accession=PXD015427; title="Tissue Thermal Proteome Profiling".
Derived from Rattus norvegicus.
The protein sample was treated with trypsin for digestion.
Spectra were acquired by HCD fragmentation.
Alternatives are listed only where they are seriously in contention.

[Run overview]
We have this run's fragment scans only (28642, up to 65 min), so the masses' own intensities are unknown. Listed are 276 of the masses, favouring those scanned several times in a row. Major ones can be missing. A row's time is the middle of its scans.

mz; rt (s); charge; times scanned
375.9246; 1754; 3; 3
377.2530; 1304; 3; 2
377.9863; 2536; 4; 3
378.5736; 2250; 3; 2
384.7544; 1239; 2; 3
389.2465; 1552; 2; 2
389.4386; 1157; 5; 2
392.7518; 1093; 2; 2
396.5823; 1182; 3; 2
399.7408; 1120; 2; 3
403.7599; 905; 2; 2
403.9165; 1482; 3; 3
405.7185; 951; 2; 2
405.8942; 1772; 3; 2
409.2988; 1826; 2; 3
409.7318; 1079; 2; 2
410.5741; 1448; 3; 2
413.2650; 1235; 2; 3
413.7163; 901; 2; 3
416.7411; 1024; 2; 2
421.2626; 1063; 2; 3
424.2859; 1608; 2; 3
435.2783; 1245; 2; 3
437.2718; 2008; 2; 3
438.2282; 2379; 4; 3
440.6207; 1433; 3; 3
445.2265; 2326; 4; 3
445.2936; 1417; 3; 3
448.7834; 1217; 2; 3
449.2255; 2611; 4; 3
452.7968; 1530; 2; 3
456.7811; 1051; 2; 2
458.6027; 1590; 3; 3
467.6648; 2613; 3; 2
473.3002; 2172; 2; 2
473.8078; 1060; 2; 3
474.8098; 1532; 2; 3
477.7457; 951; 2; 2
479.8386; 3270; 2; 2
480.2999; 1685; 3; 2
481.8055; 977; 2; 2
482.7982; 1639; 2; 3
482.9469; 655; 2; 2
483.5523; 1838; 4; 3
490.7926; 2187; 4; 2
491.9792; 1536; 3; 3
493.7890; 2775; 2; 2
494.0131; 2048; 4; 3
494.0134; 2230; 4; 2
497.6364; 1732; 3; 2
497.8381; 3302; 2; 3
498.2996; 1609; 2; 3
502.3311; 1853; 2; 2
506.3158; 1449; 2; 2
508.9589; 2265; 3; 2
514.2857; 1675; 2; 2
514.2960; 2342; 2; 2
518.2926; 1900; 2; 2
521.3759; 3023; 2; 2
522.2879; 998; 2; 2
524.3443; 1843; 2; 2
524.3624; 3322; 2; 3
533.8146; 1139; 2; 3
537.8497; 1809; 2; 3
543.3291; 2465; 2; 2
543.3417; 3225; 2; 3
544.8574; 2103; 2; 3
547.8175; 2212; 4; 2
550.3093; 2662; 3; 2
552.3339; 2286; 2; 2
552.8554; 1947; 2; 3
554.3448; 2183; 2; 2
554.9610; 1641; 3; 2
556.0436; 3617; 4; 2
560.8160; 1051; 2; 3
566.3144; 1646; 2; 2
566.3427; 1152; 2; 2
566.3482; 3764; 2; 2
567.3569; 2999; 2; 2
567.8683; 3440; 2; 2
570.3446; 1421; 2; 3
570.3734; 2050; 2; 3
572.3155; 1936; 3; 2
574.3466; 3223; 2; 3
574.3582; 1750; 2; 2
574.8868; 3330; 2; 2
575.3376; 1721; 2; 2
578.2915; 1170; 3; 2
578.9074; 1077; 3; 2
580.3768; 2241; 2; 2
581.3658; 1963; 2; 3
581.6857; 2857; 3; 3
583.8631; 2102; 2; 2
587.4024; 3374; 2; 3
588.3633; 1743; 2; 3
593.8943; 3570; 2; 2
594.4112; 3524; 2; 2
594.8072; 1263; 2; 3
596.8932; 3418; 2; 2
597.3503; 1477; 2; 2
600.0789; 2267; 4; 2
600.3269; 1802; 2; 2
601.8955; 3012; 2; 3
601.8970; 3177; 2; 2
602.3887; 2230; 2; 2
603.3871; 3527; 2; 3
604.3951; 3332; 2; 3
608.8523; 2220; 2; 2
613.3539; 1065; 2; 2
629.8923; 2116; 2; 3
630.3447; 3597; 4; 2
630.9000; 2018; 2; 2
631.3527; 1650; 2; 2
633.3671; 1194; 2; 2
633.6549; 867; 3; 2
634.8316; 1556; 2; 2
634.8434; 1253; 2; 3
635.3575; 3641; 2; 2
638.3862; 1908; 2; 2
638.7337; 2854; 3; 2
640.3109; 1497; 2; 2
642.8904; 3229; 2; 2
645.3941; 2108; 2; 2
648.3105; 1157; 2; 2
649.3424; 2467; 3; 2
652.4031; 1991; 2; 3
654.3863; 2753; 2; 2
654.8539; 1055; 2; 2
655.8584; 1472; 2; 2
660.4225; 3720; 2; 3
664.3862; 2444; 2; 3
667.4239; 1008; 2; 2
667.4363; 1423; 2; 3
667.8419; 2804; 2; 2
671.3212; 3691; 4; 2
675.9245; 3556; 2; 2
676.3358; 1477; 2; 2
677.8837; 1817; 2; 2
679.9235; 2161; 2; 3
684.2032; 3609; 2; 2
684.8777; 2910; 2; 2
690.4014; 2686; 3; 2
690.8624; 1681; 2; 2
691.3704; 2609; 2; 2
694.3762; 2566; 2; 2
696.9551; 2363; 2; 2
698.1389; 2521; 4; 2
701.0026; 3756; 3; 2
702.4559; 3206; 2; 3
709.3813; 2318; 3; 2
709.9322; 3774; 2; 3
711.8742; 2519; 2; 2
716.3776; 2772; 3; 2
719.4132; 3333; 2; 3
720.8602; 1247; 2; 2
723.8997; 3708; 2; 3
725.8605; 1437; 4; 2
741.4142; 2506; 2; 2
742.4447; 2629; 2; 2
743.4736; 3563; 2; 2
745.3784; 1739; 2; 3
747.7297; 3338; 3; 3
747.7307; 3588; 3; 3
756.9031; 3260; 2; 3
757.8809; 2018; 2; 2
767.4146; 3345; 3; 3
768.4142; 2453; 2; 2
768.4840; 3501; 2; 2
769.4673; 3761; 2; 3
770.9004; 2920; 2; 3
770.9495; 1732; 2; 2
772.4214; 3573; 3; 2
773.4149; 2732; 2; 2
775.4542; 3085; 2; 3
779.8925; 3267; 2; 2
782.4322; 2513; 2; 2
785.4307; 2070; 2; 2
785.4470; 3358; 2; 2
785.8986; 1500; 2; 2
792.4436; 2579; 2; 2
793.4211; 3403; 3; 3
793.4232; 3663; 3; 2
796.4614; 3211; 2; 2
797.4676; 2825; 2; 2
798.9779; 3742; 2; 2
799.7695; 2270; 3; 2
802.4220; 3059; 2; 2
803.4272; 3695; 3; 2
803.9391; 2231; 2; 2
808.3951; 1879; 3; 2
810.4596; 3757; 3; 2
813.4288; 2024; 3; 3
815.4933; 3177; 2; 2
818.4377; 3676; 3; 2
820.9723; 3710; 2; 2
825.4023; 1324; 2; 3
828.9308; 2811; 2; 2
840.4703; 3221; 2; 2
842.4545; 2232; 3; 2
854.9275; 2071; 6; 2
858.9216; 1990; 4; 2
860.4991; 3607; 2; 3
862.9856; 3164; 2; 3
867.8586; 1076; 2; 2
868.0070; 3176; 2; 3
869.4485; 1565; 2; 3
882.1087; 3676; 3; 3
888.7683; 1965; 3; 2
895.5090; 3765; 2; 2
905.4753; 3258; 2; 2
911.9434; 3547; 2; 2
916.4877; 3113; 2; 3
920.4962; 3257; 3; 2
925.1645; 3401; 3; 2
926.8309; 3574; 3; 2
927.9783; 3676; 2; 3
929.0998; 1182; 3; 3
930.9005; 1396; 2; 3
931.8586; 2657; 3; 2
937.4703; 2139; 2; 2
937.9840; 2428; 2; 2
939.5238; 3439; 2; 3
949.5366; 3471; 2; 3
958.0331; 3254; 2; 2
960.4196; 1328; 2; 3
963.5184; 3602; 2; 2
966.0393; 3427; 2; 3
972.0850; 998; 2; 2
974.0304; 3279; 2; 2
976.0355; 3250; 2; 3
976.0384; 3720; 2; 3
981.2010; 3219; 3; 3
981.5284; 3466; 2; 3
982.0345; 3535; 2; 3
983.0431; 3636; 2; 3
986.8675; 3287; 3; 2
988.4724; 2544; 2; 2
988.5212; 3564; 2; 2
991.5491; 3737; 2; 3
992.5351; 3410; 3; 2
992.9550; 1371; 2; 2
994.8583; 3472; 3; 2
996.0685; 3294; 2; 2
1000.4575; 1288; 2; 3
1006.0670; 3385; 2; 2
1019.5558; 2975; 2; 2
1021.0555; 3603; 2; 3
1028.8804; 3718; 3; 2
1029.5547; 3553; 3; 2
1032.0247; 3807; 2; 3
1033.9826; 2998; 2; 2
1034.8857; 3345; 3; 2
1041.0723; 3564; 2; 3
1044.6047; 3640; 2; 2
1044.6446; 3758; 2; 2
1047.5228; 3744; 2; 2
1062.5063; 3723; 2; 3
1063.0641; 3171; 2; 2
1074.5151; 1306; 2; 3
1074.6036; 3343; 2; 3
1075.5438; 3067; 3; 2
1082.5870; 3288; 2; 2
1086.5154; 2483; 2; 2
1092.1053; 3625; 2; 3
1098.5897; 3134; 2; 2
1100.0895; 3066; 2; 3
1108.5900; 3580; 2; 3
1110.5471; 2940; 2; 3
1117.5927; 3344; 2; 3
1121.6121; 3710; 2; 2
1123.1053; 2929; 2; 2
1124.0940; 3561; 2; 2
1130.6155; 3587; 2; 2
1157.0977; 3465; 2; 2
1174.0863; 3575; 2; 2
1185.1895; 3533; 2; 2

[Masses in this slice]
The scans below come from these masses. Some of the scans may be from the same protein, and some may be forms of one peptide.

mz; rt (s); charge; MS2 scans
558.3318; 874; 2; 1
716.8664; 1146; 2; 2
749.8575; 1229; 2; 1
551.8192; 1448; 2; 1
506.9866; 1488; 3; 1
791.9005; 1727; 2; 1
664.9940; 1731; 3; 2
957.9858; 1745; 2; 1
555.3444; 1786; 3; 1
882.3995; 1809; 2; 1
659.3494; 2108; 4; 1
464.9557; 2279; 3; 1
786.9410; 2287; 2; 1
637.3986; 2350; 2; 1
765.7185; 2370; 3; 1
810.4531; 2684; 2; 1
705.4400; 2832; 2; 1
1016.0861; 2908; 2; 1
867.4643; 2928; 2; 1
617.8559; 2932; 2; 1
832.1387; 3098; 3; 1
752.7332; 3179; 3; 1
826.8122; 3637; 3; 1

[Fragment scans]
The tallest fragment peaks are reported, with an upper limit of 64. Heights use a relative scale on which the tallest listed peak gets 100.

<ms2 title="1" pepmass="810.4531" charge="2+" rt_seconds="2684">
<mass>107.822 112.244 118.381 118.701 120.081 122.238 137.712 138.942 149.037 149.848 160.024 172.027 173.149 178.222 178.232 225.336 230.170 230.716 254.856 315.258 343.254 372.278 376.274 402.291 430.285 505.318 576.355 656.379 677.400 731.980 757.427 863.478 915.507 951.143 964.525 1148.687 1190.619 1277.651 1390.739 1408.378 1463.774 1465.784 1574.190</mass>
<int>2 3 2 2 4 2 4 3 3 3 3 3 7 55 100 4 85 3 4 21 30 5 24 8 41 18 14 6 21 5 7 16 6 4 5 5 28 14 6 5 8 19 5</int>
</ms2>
Call: [+229.1629]-LSPETWTAEK[+229.1629]
Conf.: 0.99
Protein: NADH dehydrogenase [ubiquinone] 1 alpha subcomplex assembly factor 4 (Ndufaf4, Q9NQR8)
Annotated peaks: 376.274 (y1), 505.318 (y2), 576.355 (y3), 677.400 (y4), 863.478 (y5), 964.525 (y6), 1190.619 (y8), 1277.651 (y9), 343.254 (b1), 430.285 (b2), 656.379 (b4), 757.427 (b5), 315.258 (a1), 402.291 (a2), 230.170 (tag ion)

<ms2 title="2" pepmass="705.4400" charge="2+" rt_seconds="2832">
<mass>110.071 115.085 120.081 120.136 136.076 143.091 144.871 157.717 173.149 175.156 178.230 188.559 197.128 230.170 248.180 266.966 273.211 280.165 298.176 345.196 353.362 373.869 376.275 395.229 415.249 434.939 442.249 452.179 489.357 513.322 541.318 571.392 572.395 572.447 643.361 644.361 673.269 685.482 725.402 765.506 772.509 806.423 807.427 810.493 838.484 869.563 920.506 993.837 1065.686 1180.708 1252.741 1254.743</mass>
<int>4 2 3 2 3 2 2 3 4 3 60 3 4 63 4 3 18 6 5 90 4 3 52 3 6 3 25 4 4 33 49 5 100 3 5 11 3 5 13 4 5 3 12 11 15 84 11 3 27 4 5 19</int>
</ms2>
Call: [+229.1629]-DPVPSLPVK[+229.1629]
Conf.: 0.99
Protein: NADH dehydrogenase [ubiquinone] 1 alpha subcomplex assembly factor 4 (Ndufaf4, Q9NQR8)
Annotated peaks: 376.275 (y1), 572.395 (y3), 685.482 (y4), 772.509 (y5), 869.563 (y6), 1065.686 (y8), 345.196 (b1), 442.249 (b2), 541.318 (b3), 725.402 (b5), 838.484 (b6), 513.322 (a3), 810.493 (a6), 197.128 (int(PV)), 280.165 (int(PSL-H2O)), 298.176 (int(PSL)), 395.229 (int(PSLP)), 230.170 (tag ion)

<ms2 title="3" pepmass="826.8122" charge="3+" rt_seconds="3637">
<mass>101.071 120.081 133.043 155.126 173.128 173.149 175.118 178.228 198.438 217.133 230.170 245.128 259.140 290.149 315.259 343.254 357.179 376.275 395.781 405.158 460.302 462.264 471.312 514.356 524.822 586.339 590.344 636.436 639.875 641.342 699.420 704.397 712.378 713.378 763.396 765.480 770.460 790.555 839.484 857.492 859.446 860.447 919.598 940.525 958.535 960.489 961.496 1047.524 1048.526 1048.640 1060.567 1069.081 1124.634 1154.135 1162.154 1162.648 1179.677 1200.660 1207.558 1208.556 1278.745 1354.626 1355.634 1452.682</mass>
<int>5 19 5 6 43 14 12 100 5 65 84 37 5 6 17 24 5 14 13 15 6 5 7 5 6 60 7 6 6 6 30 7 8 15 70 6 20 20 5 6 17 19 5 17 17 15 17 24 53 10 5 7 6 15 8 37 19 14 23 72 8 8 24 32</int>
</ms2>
Call: [+229.1629]-LQDLASTIEVMEEGK[+229.1629]K[+229.1629]
Conf.: 0.90
Protein: Myosin-10 (Myh11, A0A8I6A8G7)
Annotated peaks: 376.275 (y1), 790.555 (y3), 395.781 (y3²⁺), 919.598 (y4), 460.302 (y4²⁺), 1048.640 (y5), 524.822 (y5²⁺), 1179.677 (y6), 590.344 (y6²⁺), 1278.745 (y7), 639.875 (y7²⁺), 704.397 (y8²⁺), 343.254 (b1), 471.312 (b2), 586.339 (b3), 699.420 (b4), 770.460 (b5), 857.492 (b6), 958.535 (b7), 1200.660 (b9), 1162.648 (y6-NH3), 839.484 (b6-H2O), 940.525 (b7-H2O), 315.259 (a1), 357.179 (int(QDL)), 101.071 (Q immonium), 230.170 (tag ion)

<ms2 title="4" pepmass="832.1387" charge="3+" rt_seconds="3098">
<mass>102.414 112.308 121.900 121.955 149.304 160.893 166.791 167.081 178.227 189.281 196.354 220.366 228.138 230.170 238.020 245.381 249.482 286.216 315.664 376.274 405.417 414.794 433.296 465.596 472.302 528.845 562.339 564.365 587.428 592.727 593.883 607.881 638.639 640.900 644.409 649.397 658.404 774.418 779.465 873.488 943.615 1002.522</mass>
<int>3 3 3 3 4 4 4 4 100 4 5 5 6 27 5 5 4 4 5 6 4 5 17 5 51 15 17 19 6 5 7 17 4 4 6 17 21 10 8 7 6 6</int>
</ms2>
Call: [+229.1629]-K[+229.1629]LQDLASTIEVM[+15.9949]EEGK[+229.1629]
Conf.: 0.99
Protein: Myosin-10 (Myh11, A0A8I6A8G7)
Annotated peaks: 376.274 (y1), 433.296 (y2), 562.339 (y3), 587.428 (b1), 414.794 (b3²⁺), 472.302 (b4²⁺), 528.845 (b5²⁺), 564.365 (b6²⁺), 607.881 (b7²⁺), 658.404 (b8²⁺), 779.465 (b10²⁺), 774.418 (y5-CH4SO), 873.488 (y6-CH4SO), 649.397 (b8-H2O²⁺), 230.170 (tag ion)

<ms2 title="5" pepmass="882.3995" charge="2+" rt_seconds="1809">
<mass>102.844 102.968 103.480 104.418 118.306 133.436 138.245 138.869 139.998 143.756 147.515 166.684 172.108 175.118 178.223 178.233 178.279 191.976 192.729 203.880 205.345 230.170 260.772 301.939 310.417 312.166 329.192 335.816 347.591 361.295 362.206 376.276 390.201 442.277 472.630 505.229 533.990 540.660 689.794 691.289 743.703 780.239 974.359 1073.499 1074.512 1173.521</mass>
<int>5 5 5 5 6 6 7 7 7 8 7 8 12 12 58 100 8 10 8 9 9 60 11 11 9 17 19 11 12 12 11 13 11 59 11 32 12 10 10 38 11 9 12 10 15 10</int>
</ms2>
Call: [+229.1629]-C[+57.0215]DADINEC[+57.0215]DIPGR
Conf.: 0.90
Protein: Neurogenic locus notch homolog protein 2 (Notch2, Q9QW30)
Annotated peaks: 175.118 (y1), 329.192 (y3), 442.277 (y4), 1073.499 (y9), 390.201 (b1), 505.229 (b2), 691.289 (b4), 312.166 (y3-NH3), 362.206 (a1), 230.170 (tag ion)

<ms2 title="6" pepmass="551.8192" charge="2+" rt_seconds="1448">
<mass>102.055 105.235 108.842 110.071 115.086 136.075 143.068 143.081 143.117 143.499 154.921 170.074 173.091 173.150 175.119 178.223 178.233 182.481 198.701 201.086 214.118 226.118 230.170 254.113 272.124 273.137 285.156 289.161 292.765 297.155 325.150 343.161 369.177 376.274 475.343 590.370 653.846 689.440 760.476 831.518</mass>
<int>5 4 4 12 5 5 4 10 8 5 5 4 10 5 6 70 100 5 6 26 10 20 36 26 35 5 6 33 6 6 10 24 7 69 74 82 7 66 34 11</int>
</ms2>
Call: EAAAAVDVK[+229.1629]
Conf.: 0.99
Protein: Disco-interacting protein 2 homolog B (Dip2b, A0ABK0M0J6)
Annotated peaks: 376.274 (y1), 475.343 (y2), 590.370 (y3), 689.440 (y4), 760.476 (y5), 831.518 (y6), 201.086 (b2), 272.124 (b3), 343.161 (b4), 254.113 (b3-H2O), 325.150 (b4-H2O), 102.055 (a1), 173.091 (a2), 115.086 (int(AA-CO)), 143.081 (int(AA)), 214.118 (int(AAA)), 285.156 (int(AAAA)), 230.170 (tag ion)

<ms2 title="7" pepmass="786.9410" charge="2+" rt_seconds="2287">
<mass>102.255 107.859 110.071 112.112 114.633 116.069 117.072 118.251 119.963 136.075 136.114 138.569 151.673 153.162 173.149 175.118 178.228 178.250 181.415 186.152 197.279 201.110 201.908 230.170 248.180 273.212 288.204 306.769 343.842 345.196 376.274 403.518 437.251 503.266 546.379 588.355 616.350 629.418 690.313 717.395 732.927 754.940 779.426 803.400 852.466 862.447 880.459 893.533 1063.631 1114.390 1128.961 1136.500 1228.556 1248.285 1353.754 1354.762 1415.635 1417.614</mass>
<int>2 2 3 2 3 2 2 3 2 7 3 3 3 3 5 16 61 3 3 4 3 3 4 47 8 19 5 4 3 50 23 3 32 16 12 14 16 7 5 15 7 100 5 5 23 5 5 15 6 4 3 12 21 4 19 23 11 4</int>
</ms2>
Call: [+229.1629]-DTGITYM[+15.9949]GIK[+229.1629]
Conf.: 0.99
Protein: Dual specificity protein phosphatase (Dusp3, A0ABK0LDS2)
Annotated peaks: 376.274 (y1), 546.379 (y3), 345.196 (b1), 503.266 (b3), 616.350 (b4), 717.395 (b5), 880.459 (b6), 629.418 (y4-CH4SO), 1063.631 (y8-CH4SO), 862.447 (b6-H2O), 588.355 (a4), 852.466 (a6), 754.940 (precursor-CH4SO²⁺), 136.075 (Y immonium), 230.170 (tag ion)

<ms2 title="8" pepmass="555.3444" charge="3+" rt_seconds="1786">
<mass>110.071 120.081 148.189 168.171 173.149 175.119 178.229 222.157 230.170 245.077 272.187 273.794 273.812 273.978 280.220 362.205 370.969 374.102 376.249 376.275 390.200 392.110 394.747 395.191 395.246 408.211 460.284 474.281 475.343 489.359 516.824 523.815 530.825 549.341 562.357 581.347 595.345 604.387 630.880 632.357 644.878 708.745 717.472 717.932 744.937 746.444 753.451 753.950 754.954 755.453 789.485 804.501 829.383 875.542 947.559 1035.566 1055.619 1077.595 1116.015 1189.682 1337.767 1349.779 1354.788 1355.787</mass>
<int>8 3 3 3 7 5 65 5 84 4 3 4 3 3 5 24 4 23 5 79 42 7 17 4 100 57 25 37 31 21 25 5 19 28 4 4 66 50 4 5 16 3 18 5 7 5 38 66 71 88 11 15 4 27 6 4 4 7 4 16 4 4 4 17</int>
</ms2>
Call: [+229.1629]-K[+229.1629]SDASLEVK[+229.1629]
Conf.: 0.99
Protein: MAP7 domain-containing protein 2 (Map7d2, D4A4L4)
Annotated peaks: 376.275 (y1), 475.343 (y2), 604.387 (y3), 717.472 (y4), 804.501 (y5), 875.542 (y6), 1077.595 (y8), 789.485 (b3), 395.246 (b3²⁺), 947.559 (b5), 474.281 (b5²⁺), 530.825 (b6²⁺), 1189.682 (b7), 595.345 (b7²⁺), 644.878 (b8²⁺), 549.341 (precursor-H2O³⁺), 230.170 (tag ion)

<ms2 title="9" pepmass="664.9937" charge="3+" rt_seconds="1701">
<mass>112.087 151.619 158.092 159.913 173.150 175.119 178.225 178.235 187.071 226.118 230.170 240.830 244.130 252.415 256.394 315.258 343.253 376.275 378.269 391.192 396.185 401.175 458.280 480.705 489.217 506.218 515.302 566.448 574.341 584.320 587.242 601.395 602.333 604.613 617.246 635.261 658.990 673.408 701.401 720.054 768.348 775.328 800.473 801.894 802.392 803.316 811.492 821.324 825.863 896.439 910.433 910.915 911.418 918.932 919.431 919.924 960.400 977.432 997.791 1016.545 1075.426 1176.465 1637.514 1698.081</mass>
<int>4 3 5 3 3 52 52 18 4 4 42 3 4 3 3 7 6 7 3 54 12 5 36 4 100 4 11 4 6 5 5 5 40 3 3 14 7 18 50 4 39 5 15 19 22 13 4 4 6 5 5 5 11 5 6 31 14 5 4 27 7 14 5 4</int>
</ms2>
Call: [+229.1629]-LN[+0.9840]GSVVTDGEREDSER
Conf.: 0.99
Protein: Tubulin-specific chaperone cofactor E-like protein (Tbcel, Q5PQJ7)
Annotated peaks: 175.119 (y1), 391.192 (y3), 506.218 (y4), 635.261 (y5), 396.185 (y6²⁺), 977.432 (y8), 489.217 (y8²⁺), 768.348 (y14²⁺), 825.863 (y15²⁺), 343.253 (b1), 458.280 (b2), 515.302 (b3), 602.333 (b4), 701.401 (b5), 800.473 (b6), 1016.545 (b8), 801.894 (b13²⁺), 158.092 (y1-NH3), 617.246 (y5-H2O), 960.400 (y8-NH3), 480.705 (y8-NH3²⁺), 1075.426 (y9-NH3), 1176.465 (y10-NH3), 584.320 (b4-H2O), 315.258 (a1), 574.341 (a4), 673.408 (a5), 658.990 (precursor-H2O³⁺), 187.071 (int(GE)), 226.118 (int(GSV-H2O)), 244.130 (int(GSV)), 401.175 (int(RED)), 112.087 (R-NH3 immonium), 230.170 (tag ion), 802.392 (b13²⁺ iso1)

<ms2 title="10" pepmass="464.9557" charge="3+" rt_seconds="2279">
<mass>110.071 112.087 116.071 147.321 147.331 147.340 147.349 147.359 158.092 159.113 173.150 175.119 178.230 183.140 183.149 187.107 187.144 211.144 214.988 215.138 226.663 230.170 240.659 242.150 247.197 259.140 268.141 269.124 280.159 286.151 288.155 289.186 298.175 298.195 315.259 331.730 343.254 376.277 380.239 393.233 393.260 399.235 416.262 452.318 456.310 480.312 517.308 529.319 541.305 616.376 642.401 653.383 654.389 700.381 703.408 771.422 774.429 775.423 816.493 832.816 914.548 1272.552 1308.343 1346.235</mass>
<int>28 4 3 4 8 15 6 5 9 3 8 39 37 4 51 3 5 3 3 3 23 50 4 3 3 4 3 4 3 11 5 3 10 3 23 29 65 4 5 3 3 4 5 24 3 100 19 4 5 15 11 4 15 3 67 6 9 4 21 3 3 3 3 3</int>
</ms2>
Call: [+229.1629]-LHPISVTLQR
Conf.: 0.99
Protein: Cholesterol side-chain cleavage enzyme, mitochondrial (Cyp11a1, P14137)
Annotated peaks: 175.119 (y1), 416.262 (y3), 517.308 (y4), 616.376 (y5), 703.408 (y6), 816.493 (y7), 343.254 (b1), 480.312 (b2), 240.659 (b2²⁺), 289.186 (b3²⁺), 158.092 (y1-NH3), 286.151 (y2-NH3), 399.235 (y3-NH3), 380.239 (b5-H2O²⁺), 315.259 (a1), 452.318 (a2), 159.113 (int(SV-CO)), 183.149 (int(PI-CO)), 187.107 (int(SV)), 187.144 (int(TL-CO)), 211.144 (int(PI)), 215.138 (int(TL)), 242.150 (int(LQ)), 288.155 (int(SVT)), 298.175 (int(PIS)), 110.071 (H immonium), 112.087 (R-NH3 immonium), 230.170 (tag ion)

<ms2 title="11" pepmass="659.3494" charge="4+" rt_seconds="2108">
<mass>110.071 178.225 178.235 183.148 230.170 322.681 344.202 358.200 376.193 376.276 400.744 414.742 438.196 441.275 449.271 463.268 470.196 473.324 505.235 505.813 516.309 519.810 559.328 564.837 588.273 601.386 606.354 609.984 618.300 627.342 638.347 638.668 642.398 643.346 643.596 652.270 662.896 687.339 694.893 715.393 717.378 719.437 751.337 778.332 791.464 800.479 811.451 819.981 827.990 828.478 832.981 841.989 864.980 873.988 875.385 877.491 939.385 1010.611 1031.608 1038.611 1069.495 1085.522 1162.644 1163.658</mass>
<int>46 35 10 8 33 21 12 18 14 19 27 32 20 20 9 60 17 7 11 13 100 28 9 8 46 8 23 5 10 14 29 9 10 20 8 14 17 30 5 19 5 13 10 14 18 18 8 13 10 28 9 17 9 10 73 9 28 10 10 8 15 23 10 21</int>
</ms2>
Call: [+229.1629]-TLDK[+229.1629]DPM[+15.9949]LLSGTHVM[+15.9949]EGSGR
Conf.: 0.99
Protein: Plasma membrane calcium-transporting ATPase 4 (Atp2b4, Q64542)
Annotated peaks: 376.193 (y4), 505.235 (y5), 652.270 (y6), 751.337 (y7), 559.328 (b3), 1031.608 (b5), 516.309 (b5²⁺), 564.837 (b6²⁺), 638.347 (b7²⁺), 694.893 (b8²⁺), 873.988 (b12²⁺), 588.273 (y6-CH4SO), 687.339 (y7-CH4SO), 1069.495 (y11-CH4SO), 864.980 (b12-H2O²⁺), 643.346 (precursor-CH4SO⁴⁺), 717.378 (int(K[+229.1629]DPM[+15.9949])), 110.071 (H immonium), 230.170 (tag ion), 643.596 (precursor-CH4SO⁴⁺ iso1)
Looks chimeric with: [+229.1629]-REEAIPLPC[+57.0215]M[+15.9949]C[+57.0215]VTR, charge 3, m/z 659.67; its peaks: 715.393 (b4), 828.478 (b5), 939.385 (y7), 1038.611 (b7)

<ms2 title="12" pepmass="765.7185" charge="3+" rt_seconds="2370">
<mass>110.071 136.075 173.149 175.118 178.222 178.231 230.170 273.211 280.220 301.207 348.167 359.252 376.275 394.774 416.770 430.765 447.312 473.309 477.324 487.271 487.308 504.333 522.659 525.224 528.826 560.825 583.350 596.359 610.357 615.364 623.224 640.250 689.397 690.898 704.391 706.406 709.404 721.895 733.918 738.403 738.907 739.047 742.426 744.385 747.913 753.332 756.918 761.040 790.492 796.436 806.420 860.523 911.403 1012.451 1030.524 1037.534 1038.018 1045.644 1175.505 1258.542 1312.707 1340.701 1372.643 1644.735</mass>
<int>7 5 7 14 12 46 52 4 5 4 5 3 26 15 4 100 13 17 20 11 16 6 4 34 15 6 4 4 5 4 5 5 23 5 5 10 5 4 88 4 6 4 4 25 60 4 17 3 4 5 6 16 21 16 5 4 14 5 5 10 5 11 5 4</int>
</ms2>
Call: [+229.1629]-K[+229.1629]GTDIM[+15.9949]YTGTLDC[+57.0215]W[+3.9949]R
Conf.: 0.90
Protein: ADP/ATP translocase 2 (Slc25a5, Q09073)
Annotated peaks: 175.118 (y1), 525.224 (y3), 640.250 (y4), 753.332 (y5), 911.403 (y7), 1012.451 (y8), 1175.505 (y9), 860.523 (b4), 430.765 (b4²⁺), 487.308 (b5²⁺), 560.825 (b6²⁺), 348.167 (y2-NH3), 623.224 (y4-NH3), 1258.542 (y10-CH4SO), 1644.735 (y14-CH4SO), 744.385 (precursor-CH4SO³⁺), 136.075 (Y immonium), 230.170 (tag ion)

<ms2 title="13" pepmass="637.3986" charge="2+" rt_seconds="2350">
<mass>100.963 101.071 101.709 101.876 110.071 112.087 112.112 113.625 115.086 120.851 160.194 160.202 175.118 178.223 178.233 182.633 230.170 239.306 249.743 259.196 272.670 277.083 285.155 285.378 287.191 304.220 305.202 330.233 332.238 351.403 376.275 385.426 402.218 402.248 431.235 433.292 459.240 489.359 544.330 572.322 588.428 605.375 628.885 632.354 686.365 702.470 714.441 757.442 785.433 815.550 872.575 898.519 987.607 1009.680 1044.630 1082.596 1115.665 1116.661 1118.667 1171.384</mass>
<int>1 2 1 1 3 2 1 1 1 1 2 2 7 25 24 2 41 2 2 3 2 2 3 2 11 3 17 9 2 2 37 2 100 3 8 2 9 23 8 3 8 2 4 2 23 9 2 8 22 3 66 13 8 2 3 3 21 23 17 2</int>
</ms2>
Call: [+229.1629]-GN[+0.9840]GINVIK[+229.1629]
Conf.: 0.90
Alternatives: [+229.1629]-GN[+0.9840]GINVLK[+229.1629] [0.10]
These differ only by I and L, which have the same mass.
Protein: Mitochondrial adenyl nucleotide antiporter SLC25A24 (Slc25a24, B1WC67) (or a close relative)
Annotated peaks for the leading candidate: 376.275 (y1), 489.359 (y2), 588.428 (y3), 702.470 (y4), 815.550 (y5), 872.575 (y6), 987.607 (y7), 287.191 (b1), 402.218 (b2), 459.240 (b3), 572.322 (b4), 686.365 (b5), 785.433 (b6), 898.519 (b7), 259.196 (a1), 544.330 (a4), 757.442 (a6), 628.885 (precursor-NH3²⁺), 285.155 (int(GIN)), 230.170 (tag ion)

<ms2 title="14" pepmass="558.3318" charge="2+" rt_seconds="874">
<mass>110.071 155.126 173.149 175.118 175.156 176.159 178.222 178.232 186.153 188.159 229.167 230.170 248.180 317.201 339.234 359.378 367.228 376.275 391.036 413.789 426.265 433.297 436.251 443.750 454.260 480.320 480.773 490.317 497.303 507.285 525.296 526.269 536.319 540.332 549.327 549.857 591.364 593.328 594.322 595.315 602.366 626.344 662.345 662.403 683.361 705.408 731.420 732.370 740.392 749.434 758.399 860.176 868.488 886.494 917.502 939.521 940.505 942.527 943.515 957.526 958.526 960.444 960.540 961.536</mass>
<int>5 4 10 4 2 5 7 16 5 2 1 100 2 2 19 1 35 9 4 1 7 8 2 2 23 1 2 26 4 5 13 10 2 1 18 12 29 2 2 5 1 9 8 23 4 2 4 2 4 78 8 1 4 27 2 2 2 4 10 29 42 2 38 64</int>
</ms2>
Call: [+229.1629]-HSATGGK[+229.1629]
Conf.: 0.99
Protein: MAP7 domain-containing protein 2 (Map7d2, D4A4L4)
Annotated peaks: 376.275 (y1), 433.297 (y2), 490.317 (y3), 591.364 (y4), 662.403 (y5), 749.434 (y6), 367.228 (b1), 454.260 (b2), 525.296 (b3), 626.344 (b4), 683.361 (b5), 740.392 (b6), 731.420 (y6-H2O), 436.251 (b2-H2O), 507.285 (b3-H2O), 339.234 (a1), 426.265 (a2), 497.303 (a3), 549.327 (precursor-H2O²⁺), 110.071 (H immonium), 230.170 (tag ion)

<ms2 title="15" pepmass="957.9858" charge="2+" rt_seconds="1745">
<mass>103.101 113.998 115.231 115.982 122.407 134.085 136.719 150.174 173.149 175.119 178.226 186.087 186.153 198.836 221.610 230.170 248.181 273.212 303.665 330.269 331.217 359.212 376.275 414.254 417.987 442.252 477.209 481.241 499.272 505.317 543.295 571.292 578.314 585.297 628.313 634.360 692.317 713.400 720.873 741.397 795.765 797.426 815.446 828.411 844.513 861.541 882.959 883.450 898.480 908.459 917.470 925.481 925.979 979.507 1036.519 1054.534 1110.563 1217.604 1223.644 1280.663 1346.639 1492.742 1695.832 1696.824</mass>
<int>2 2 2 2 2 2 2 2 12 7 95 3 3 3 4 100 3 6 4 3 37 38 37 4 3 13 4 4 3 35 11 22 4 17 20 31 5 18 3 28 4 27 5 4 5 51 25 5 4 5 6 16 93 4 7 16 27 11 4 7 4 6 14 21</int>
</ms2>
Call: [+229.1629]-EM[+15.9949]EGLGQQYEEK[+229.1629]
Conf.: 0.90
Protein: Myosin-10 (Myh11, A0A8I6A8G7)
Annotated peaks: 376.275 (y1), 505.317 (y2), 634.360 (y3), 797.426 (y4), 925.481 (y5), 1110.563 (y7), 1223.644 (y8), 1280.663 (y9), 359.212 (b1), 692.317 (b4), 908.459 (y5-NH3), 1036.519 (y6-NH3), 1492.742 (y11-CH4SO), 442.252 (b2-CH4SO), 571.292 (b3-CH4SO), 628.313 (b4-CH4SO), 741.397 (b5-CH4SO), 1054.534 (b8-CH4SO), 1217.604 (b9-CH4SO), 1346.639 (b10-CH4SO), 331.217 (a1), 925.979 (precursor-CH4SO²⁺), 477.209 (int(GQQY)), 230.170 (tag ion)

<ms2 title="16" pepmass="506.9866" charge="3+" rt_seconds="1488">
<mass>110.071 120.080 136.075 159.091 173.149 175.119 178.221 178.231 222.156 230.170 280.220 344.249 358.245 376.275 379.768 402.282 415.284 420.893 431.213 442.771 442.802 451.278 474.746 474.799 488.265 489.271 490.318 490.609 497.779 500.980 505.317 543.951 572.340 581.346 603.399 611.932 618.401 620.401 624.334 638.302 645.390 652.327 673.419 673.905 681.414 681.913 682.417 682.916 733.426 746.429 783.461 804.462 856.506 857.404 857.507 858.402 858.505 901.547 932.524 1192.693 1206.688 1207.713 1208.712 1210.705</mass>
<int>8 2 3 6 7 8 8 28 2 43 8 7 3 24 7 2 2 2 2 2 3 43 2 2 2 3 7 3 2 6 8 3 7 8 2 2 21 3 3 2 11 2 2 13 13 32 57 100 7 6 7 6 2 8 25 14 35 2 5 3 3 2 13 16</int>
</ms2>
Call: [+229.1629]-K[+229.1629]QADLEK[+229.1629]
Conf.: 0.99
Protein: Myosin-10 (Myh11, A0A8I6A8G7)
Annotated peaks: 376.275 (y1), 505.317 (y2), 618.401 (y3), 733.426 (y4), 804.462 (y5), 932.524 (y6), 358.245 (b2²⁺), 901.547 (b4), 451.278 (b4²⁺), 572.340 (b6²⁺), 500.980 (precursor-H2O³⁺), 230.170 (tag ion)

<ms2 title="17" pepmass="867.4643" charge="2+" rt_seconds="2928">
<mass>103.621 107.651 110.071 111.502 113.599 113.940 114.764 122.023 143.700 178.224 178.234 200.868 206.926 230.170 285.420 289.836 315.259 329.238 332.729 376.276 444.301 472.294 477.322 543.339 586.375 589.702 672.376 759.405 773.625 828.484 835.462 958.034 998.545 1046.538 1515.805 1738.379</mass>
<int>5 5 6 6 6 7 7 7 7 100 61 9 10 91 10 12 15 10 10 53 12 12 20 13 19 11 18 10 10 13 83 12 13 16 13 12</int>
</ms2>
Call: [+229.1629]-LEAESM[+15.9949]GFFTK[+229.1629]
Conf.: 0.99
Protein: DCN1-like protein 5 (Dcun1d5, Q5PPL2)
Annotated peaks: 376.276 (y1), 477.322 (y2), 828.484 (y5), 472.294 (b2), 543.339 (b3), 672.376 (b4), 759.405 (b5), 998.545 (y7-CH4SO), 1046.538 (b8-CH4SO), 315.259 (a1), 444.301 (a2), 835.462 (precursor-CH4SO²⁺), 230.170 (tag ion)

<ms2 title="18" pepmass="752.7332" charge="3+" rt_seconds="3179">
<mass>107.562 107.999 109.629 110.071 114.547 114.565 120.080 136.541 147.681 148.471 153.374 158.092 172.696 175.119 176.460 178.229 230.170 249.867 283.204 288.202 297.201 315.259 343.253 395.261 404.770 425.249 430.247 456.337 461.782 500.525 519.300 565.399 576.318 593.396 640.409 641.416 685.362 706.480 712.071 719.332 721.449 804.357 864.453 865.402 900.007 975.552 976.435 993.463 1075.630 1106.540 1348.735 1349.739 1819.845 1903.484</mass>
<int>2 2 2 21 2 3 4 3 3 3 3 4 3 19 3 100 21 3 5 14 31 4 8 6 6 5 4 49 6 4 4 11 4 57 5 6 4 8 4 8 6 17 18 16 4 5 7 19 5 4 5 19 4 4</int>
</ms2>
Call: [+229.1629]-LLHITDNNLQEW[+31.9898]TEIR
Conf.: 0.85
Protein: Tubulin-specific chaperone cofactor E-like protein (Tbcel, Q5PQJ7)
Annotated peaks: 175.119 (y1), 288.202 (y2), 865.402 (y6), 993.463 (y7), 1106.540 (y8), 343.253 (b1), 456.337 (b2), 593.396 (b3), 297.201 (b3²⁺), 706.480 (b4), 461.782 (b6²⁺), 158.092 (y1-NH3), 719.332 (y5-NH3), 976.435 (y7-NH3), 395.261 (b5-H2O²⁺), 315.259 (a1), 565.399 (a3), 110.071 (H immonium), 230.170 (tag ion)

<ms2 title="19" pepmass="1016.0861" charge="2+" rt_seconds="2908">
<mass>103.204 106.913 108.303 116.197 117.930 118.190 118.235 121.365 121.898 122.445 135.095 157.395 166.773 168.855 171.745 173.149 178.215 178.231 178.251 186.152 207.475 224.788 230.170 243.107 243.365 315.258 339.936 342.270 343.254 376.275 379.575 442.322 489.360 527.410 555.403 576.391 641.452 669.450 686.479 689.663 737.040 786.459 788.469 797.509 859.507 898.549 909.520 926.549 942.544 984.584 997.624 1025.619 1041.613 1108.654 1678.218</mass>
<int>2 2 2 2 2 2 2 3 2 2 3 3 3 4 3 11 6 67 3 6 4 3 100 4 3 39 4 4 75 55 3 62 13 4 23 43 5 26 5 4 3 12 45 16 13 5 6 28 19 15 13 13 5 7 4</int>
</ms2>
Call: [+229.1629]-IVLNQEVM[+15.9949]APDSIK[+229.1629]
Conf.: 0.99
Protein: Cholesterol side-chain cleavage enzyme, mitochondrial (Cyp11a1, P14137)
Annotated peaks: 376.275 (y1), 489.360 (y2), 576.391 (y3), 788.469 (y5), 859.507 (y6), 343.254 (b1), 442.322 (b2), 555.403 (b3), 669.450 (b4), 797.509 (b5), 926.549 (b6), 1025.619 (b7), 942.544 (y7-CH4SO), 1041.613 (y8-CH4SO), 909.520 (b6-NH3), 1108.654 (b8-CH4SO), 315.258 (a1), 527.410 (a3), 641.452 (a4), 898.549 (a6), 997.624 (a7), 243.107 (int(NQ)), 230.170 (tag ion)

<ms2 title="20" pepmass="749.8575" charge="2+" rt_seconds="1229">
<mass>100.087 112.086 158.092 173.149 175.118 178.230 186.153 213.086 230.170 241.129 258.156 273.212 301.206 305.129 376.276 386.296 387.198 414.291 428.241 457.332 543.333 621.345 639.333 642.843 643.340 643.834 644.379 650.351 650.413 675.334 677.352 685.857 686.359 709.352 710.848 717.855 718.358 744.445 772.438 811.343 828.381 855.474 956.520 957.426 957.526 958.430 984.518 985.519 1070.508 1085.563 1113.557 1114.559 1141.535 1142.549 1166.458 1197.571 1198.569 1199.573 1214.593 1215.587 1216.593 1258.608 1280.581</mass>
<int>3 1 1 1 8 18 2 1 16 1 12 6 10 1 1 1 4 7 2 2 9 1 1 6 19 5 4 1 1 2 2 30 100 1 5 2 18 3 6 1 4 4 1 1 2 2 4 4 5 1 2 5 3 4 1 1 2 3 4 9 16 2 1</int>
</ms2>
Call: [+229.1629]-ALETQM[+15.9949]EEM[+15.9949]R
Conf.: 0.90
Protein: Myosin-10 (Myh11, A0A8I6A8G7)
Annotated peaks: 175.118 (y1), 301.206 (b1), 414.291 (b2), 543.333 (b3), 644.379 (b4), 772.438 (b5), 158.092 (y1-NH3), 258.156 (y2-CH4SO), 305.129 (y2-NH3), 387.198 (y3-CH4SO), 855.474 (b6-CH4SO), 984.518 (b7-CH4SO), 1113.557 (b8-CH4SO), 273.212 (a1), 386.296 (a2), 744.445 (a5), 717.855 (precursor-CH4SO²⁺), 112.086 (R-NH3 immonium), 230.170 (tag ion), 985.519 (b7-CH4SO iso1)

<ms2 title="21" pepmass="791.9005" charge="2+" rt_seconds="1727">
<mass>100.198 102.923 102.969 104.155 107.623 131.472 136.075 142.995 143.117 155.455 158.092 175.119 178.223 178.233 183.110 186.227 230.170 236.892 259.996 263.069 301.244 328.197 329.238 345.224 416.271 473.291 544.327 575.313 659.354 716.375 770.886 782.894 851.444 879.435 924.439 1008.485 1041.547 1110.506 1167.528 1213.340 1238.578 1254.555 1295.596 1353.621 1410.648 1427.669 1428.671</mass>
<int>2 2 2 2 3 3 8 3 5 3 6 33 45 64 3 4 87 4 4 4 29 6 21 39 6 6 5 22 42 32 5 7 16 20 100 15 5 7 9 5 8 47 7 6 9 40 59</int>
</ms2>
Call: [+229.1629]-VSGADGYETEGIR
Conf.: 0.99
Protein: DNA replication licensing factor MCM6 (Mcm6, B2RYL5)
Annotated peaks: 175.119 (y1), 345.224 (y3), 575.313 (y5), 924.439 (y8), 1110.506 (y10), 1167.528 (y11), 1254.555 (y12), 329.238 (b1), 416.271 (b2), 473.291 (b3), 544.327 (b4), 659.354 (b5), 716.375 (b6), 879.435 (b7), 1008.485 (b8), 1238.578 (b10), 1295.596 (b11), 158.092 (y1-NH3), 328.197 (y3-NH3), 301.244 (a1), 851.444 (a7), 782.894 (precursor-H2O²⁺), 136.075 (Y immonium), 230.170 (tag ion)

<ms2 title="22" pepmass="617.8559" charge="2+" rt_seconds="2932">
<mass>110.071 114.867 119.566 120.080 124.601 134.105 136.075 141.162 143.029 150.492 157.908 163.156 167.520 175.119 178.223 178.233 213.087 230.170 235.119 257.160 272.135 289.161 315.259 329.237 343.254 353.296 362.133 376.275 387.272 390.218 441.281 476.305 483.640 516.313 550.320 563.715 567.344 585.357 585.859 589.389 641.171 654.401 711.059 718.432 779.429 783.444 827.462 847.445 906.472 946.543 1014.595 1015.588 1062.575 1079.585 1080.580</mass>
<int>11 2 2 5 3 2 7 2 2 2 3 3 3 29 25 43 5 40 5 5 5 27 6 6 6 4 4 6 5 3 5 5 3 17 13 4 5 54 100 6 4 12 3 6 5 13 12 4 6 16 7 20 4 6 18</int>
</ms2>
Call: [+229.1629]-VFLEIDNR
Conf.: 0.99
Protein: Neurogenic locus notch homolog protein 2 (Notch2, Q9QW30)
Annotated peaks: 175.119 (y1), 289.161 (y2), 906.472 (y7), 329.237 (b1), 476.305 (b2), 589.389 (b3), 718.432 (b4), 946.543 (b6), 272.135 (y2-NH3), 120.080 (F immonium), 230.170 (tag ion)

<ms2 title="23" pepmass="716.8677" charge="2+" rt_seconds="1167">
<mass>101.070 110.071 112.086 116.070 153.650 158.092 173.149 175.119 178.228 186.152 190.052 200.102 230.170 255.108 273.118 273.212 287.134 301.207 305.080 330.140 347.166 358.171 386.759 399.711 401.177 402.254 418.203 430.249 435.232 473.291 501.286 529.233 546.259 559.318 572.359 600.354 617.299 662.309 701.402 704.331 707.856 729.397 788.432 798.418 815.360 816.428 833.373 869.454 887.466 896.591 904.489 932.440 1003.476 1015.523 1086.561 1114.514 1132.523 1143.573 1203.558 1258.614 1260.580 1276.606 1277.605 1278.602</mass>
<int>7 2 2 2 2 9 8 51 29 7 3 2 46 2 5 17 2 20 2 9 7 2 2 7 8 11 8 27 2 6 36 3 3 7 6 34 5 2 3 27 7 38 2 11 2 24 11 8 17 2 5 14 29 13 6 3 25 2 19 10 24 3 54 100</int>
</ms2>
Call: [+229.1629]-AEAVESAQAGDR
Conf.: 0.99
Protein: DNA replication licensing factor MCM6 (Mcm6, B2RYL5)
Annotated peaks: 175.119 (y1), 347.166 (y3), 418.203 (y4), 546.259 (y5), 617.299 (y6), 704.331 (y7), 833.373 (y8), 932.440 (y9), 1003.476 (y10), 1132.523 (y11), 301.207 (b1), 430.249 (b2), 501.286 (b3), 600.354 (b4), 729.397 (b5), 816.428 (b6), 887.466 (b7), 1015.523 (b8), 1086.561 (b9), 1143.573 (b10), 1258.614 (b11), 158.092 (y1-NH3), 273.118 (y2-NH3), 330.140 (y3-NH3), 401.177 (y4-NH3), 529.233 (y5-NH3), 815.360 (y8-H2O), 1114.514 (y11-H2O), 798.418 (b6-H2O), 869.454 (b7-H2O), 273.212 (a1), 402.254 (a2), 473.291 (a3), 572.359 (a4), 701.402 (a5), 788.432 (a6), 707.856 (precursor-H2O²⁺), 200.102 (int(AQ)), 287.134 (int(SAQ)), 358.171 (int(SAQA)), 101.070 (Q immonium), 112.086 (R-NH3 immonium), 230.170 (tag ion)

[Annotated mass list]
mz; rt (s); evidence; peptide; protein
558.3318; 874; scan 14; [+229.1629]-HSATGGK[+229.1629]; Map7d2
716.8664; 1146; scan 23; [+229.1629]-AEAVESAQAGDR; Mcm6
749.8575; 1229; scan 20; [+229.1629]-ALETQM[+15.9949]EEM[+15.9949]R; Myh11
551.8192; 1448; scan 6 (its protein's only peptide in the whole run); EAAAAVDVK[+229.1629]; Dip2b (rests on one peptide)
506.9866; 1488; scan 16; [+229.1629]-K[+229.1629]QADLEK[+229.1629]; Myh11
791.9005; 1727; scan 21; [+229.1629]-VSGADGYETEGIR; Mcm6
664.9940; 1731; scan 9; [+229.1629]-LN[+0.9840]GSVVTDGEREDSER; Tbcel
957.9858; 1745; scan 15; [+229.1629]-EM[+15.9949]EGLGQQYEEK[+229.1629]; Myh11
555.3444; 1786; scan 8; [+229.1629]-K[+229.1629]SDASLEVK[+229.1629]; Map7d2
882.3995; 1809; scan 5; [+229.1629]-C[+57.0215]DADINEC[+57.0215]DIPGR; Notch2
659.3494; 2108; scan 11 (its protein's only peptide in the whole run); [+229.1629]-TLDK[+229.1629]DPM[+15.9949]LLSGTHVM[+15.9949]EGSGR; Atp2b4 (rests on one peptide)
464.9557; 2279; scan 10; [+229.1629]-LHPISVTLQR; Cyp11a1
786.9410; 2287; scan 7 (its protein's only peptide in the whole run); [+229.1629]-DTGITYM[+15.9949]GIK[+229.1629]; Dusp3 (rests on one peptide)
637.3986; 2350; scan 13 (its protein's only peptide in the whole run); [+229.1629]-GN[+0.9840]GINVIK[+229.1629]; Slc25a24 (or a close relative) (rests on one peptide)
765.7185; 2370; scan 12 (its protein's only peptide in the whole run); [+229.1629]-K[+229.1629]GTDIM[+15.9949]YTGTLDC[+57.0215]W[+3.9949]R; Slc25a5 (rests on one peptide)
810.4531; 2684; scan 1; [+229.1629]-LSPETWTAEK[+229.1629]; Ndufaf4
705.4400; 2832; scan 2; [+229.1629]-DPVPSLPVK[+229.1629]; Ndufaf4
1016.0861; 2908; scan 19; [+229.1629]-IVLNQEVM[+15.9949]APDSIK[+229.1629]; Cyp11a1
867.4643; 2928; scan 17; [+229.1629]-LEAESM[+15.9949]GFFTK[+229.1629]; Dcun1d5
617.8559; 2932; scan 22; [+229.1629]-VFLEIDNR; Notch2
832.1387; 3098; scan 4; [+229.1629]-K[+229.1629]LQDLASTIEVM[+15.9949]EEGK[+229.1629]; Myh11
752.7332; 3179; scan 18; [+229.1629]-LLHITDNNLQEW[+31.9898]TEIR; Tbcel
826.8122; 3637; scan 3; [+229.1629]-LQDLASTIEVMEEGK[+229.1629]K[+229.1629]; Myh11

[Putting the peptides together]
- Scans 1 and 2: 2 peptides of NADH dehydrogenase [ubiquinone] 1 alpha subcomplex assembly factor 4 (Ndufaf4, Q9NQR8). These scans cover residues 74-82 and 127-136 of its 174 residues.
- Scans 3, 4, 15, 16 and 20: 5 peptides of Myosin-10 (Myh11, A0A8I6A8G7). These scans cover residues 1378-1394, 1399-1410, 1535-1544 and 1703-1709 of its 1971 residues.
- Scans 5 and 22: 2 peptides of Neurogenic locus notch homolog protein 2 (Notch2, Q9QW30). These scans cover residues 179-191 and 1623-1630 of its 2471 residues.
- Scans 8 and 14: 2 peptides of MAP7 domain-containing protein 2 (Map7d2, D4A4L4). These scans cover residues 409-415 and 584-592 of its 763 residues.
- Scans 9 and 18: 2 peptides of Tubulin-specific chaperone cofactor E-like protein (Tbcel, Q5PQJ7). These scans cover residues 178-193 and 287-302 of its 424 residues.
- Scans 10 and 19: 2 peptides of Cholesterol side-chain cleavage enzyme, mitochondrial (Cyp11a1, P14137). These scans cover residues 150-163 and 384-393 of its 526 residues.
- Scans 21 and 23: 2 peptides of DNA replication licensing factor MCM6 (Mcm6, B2RYL5). These scans cover residues 230-241 and 270-282 of its 821 residues.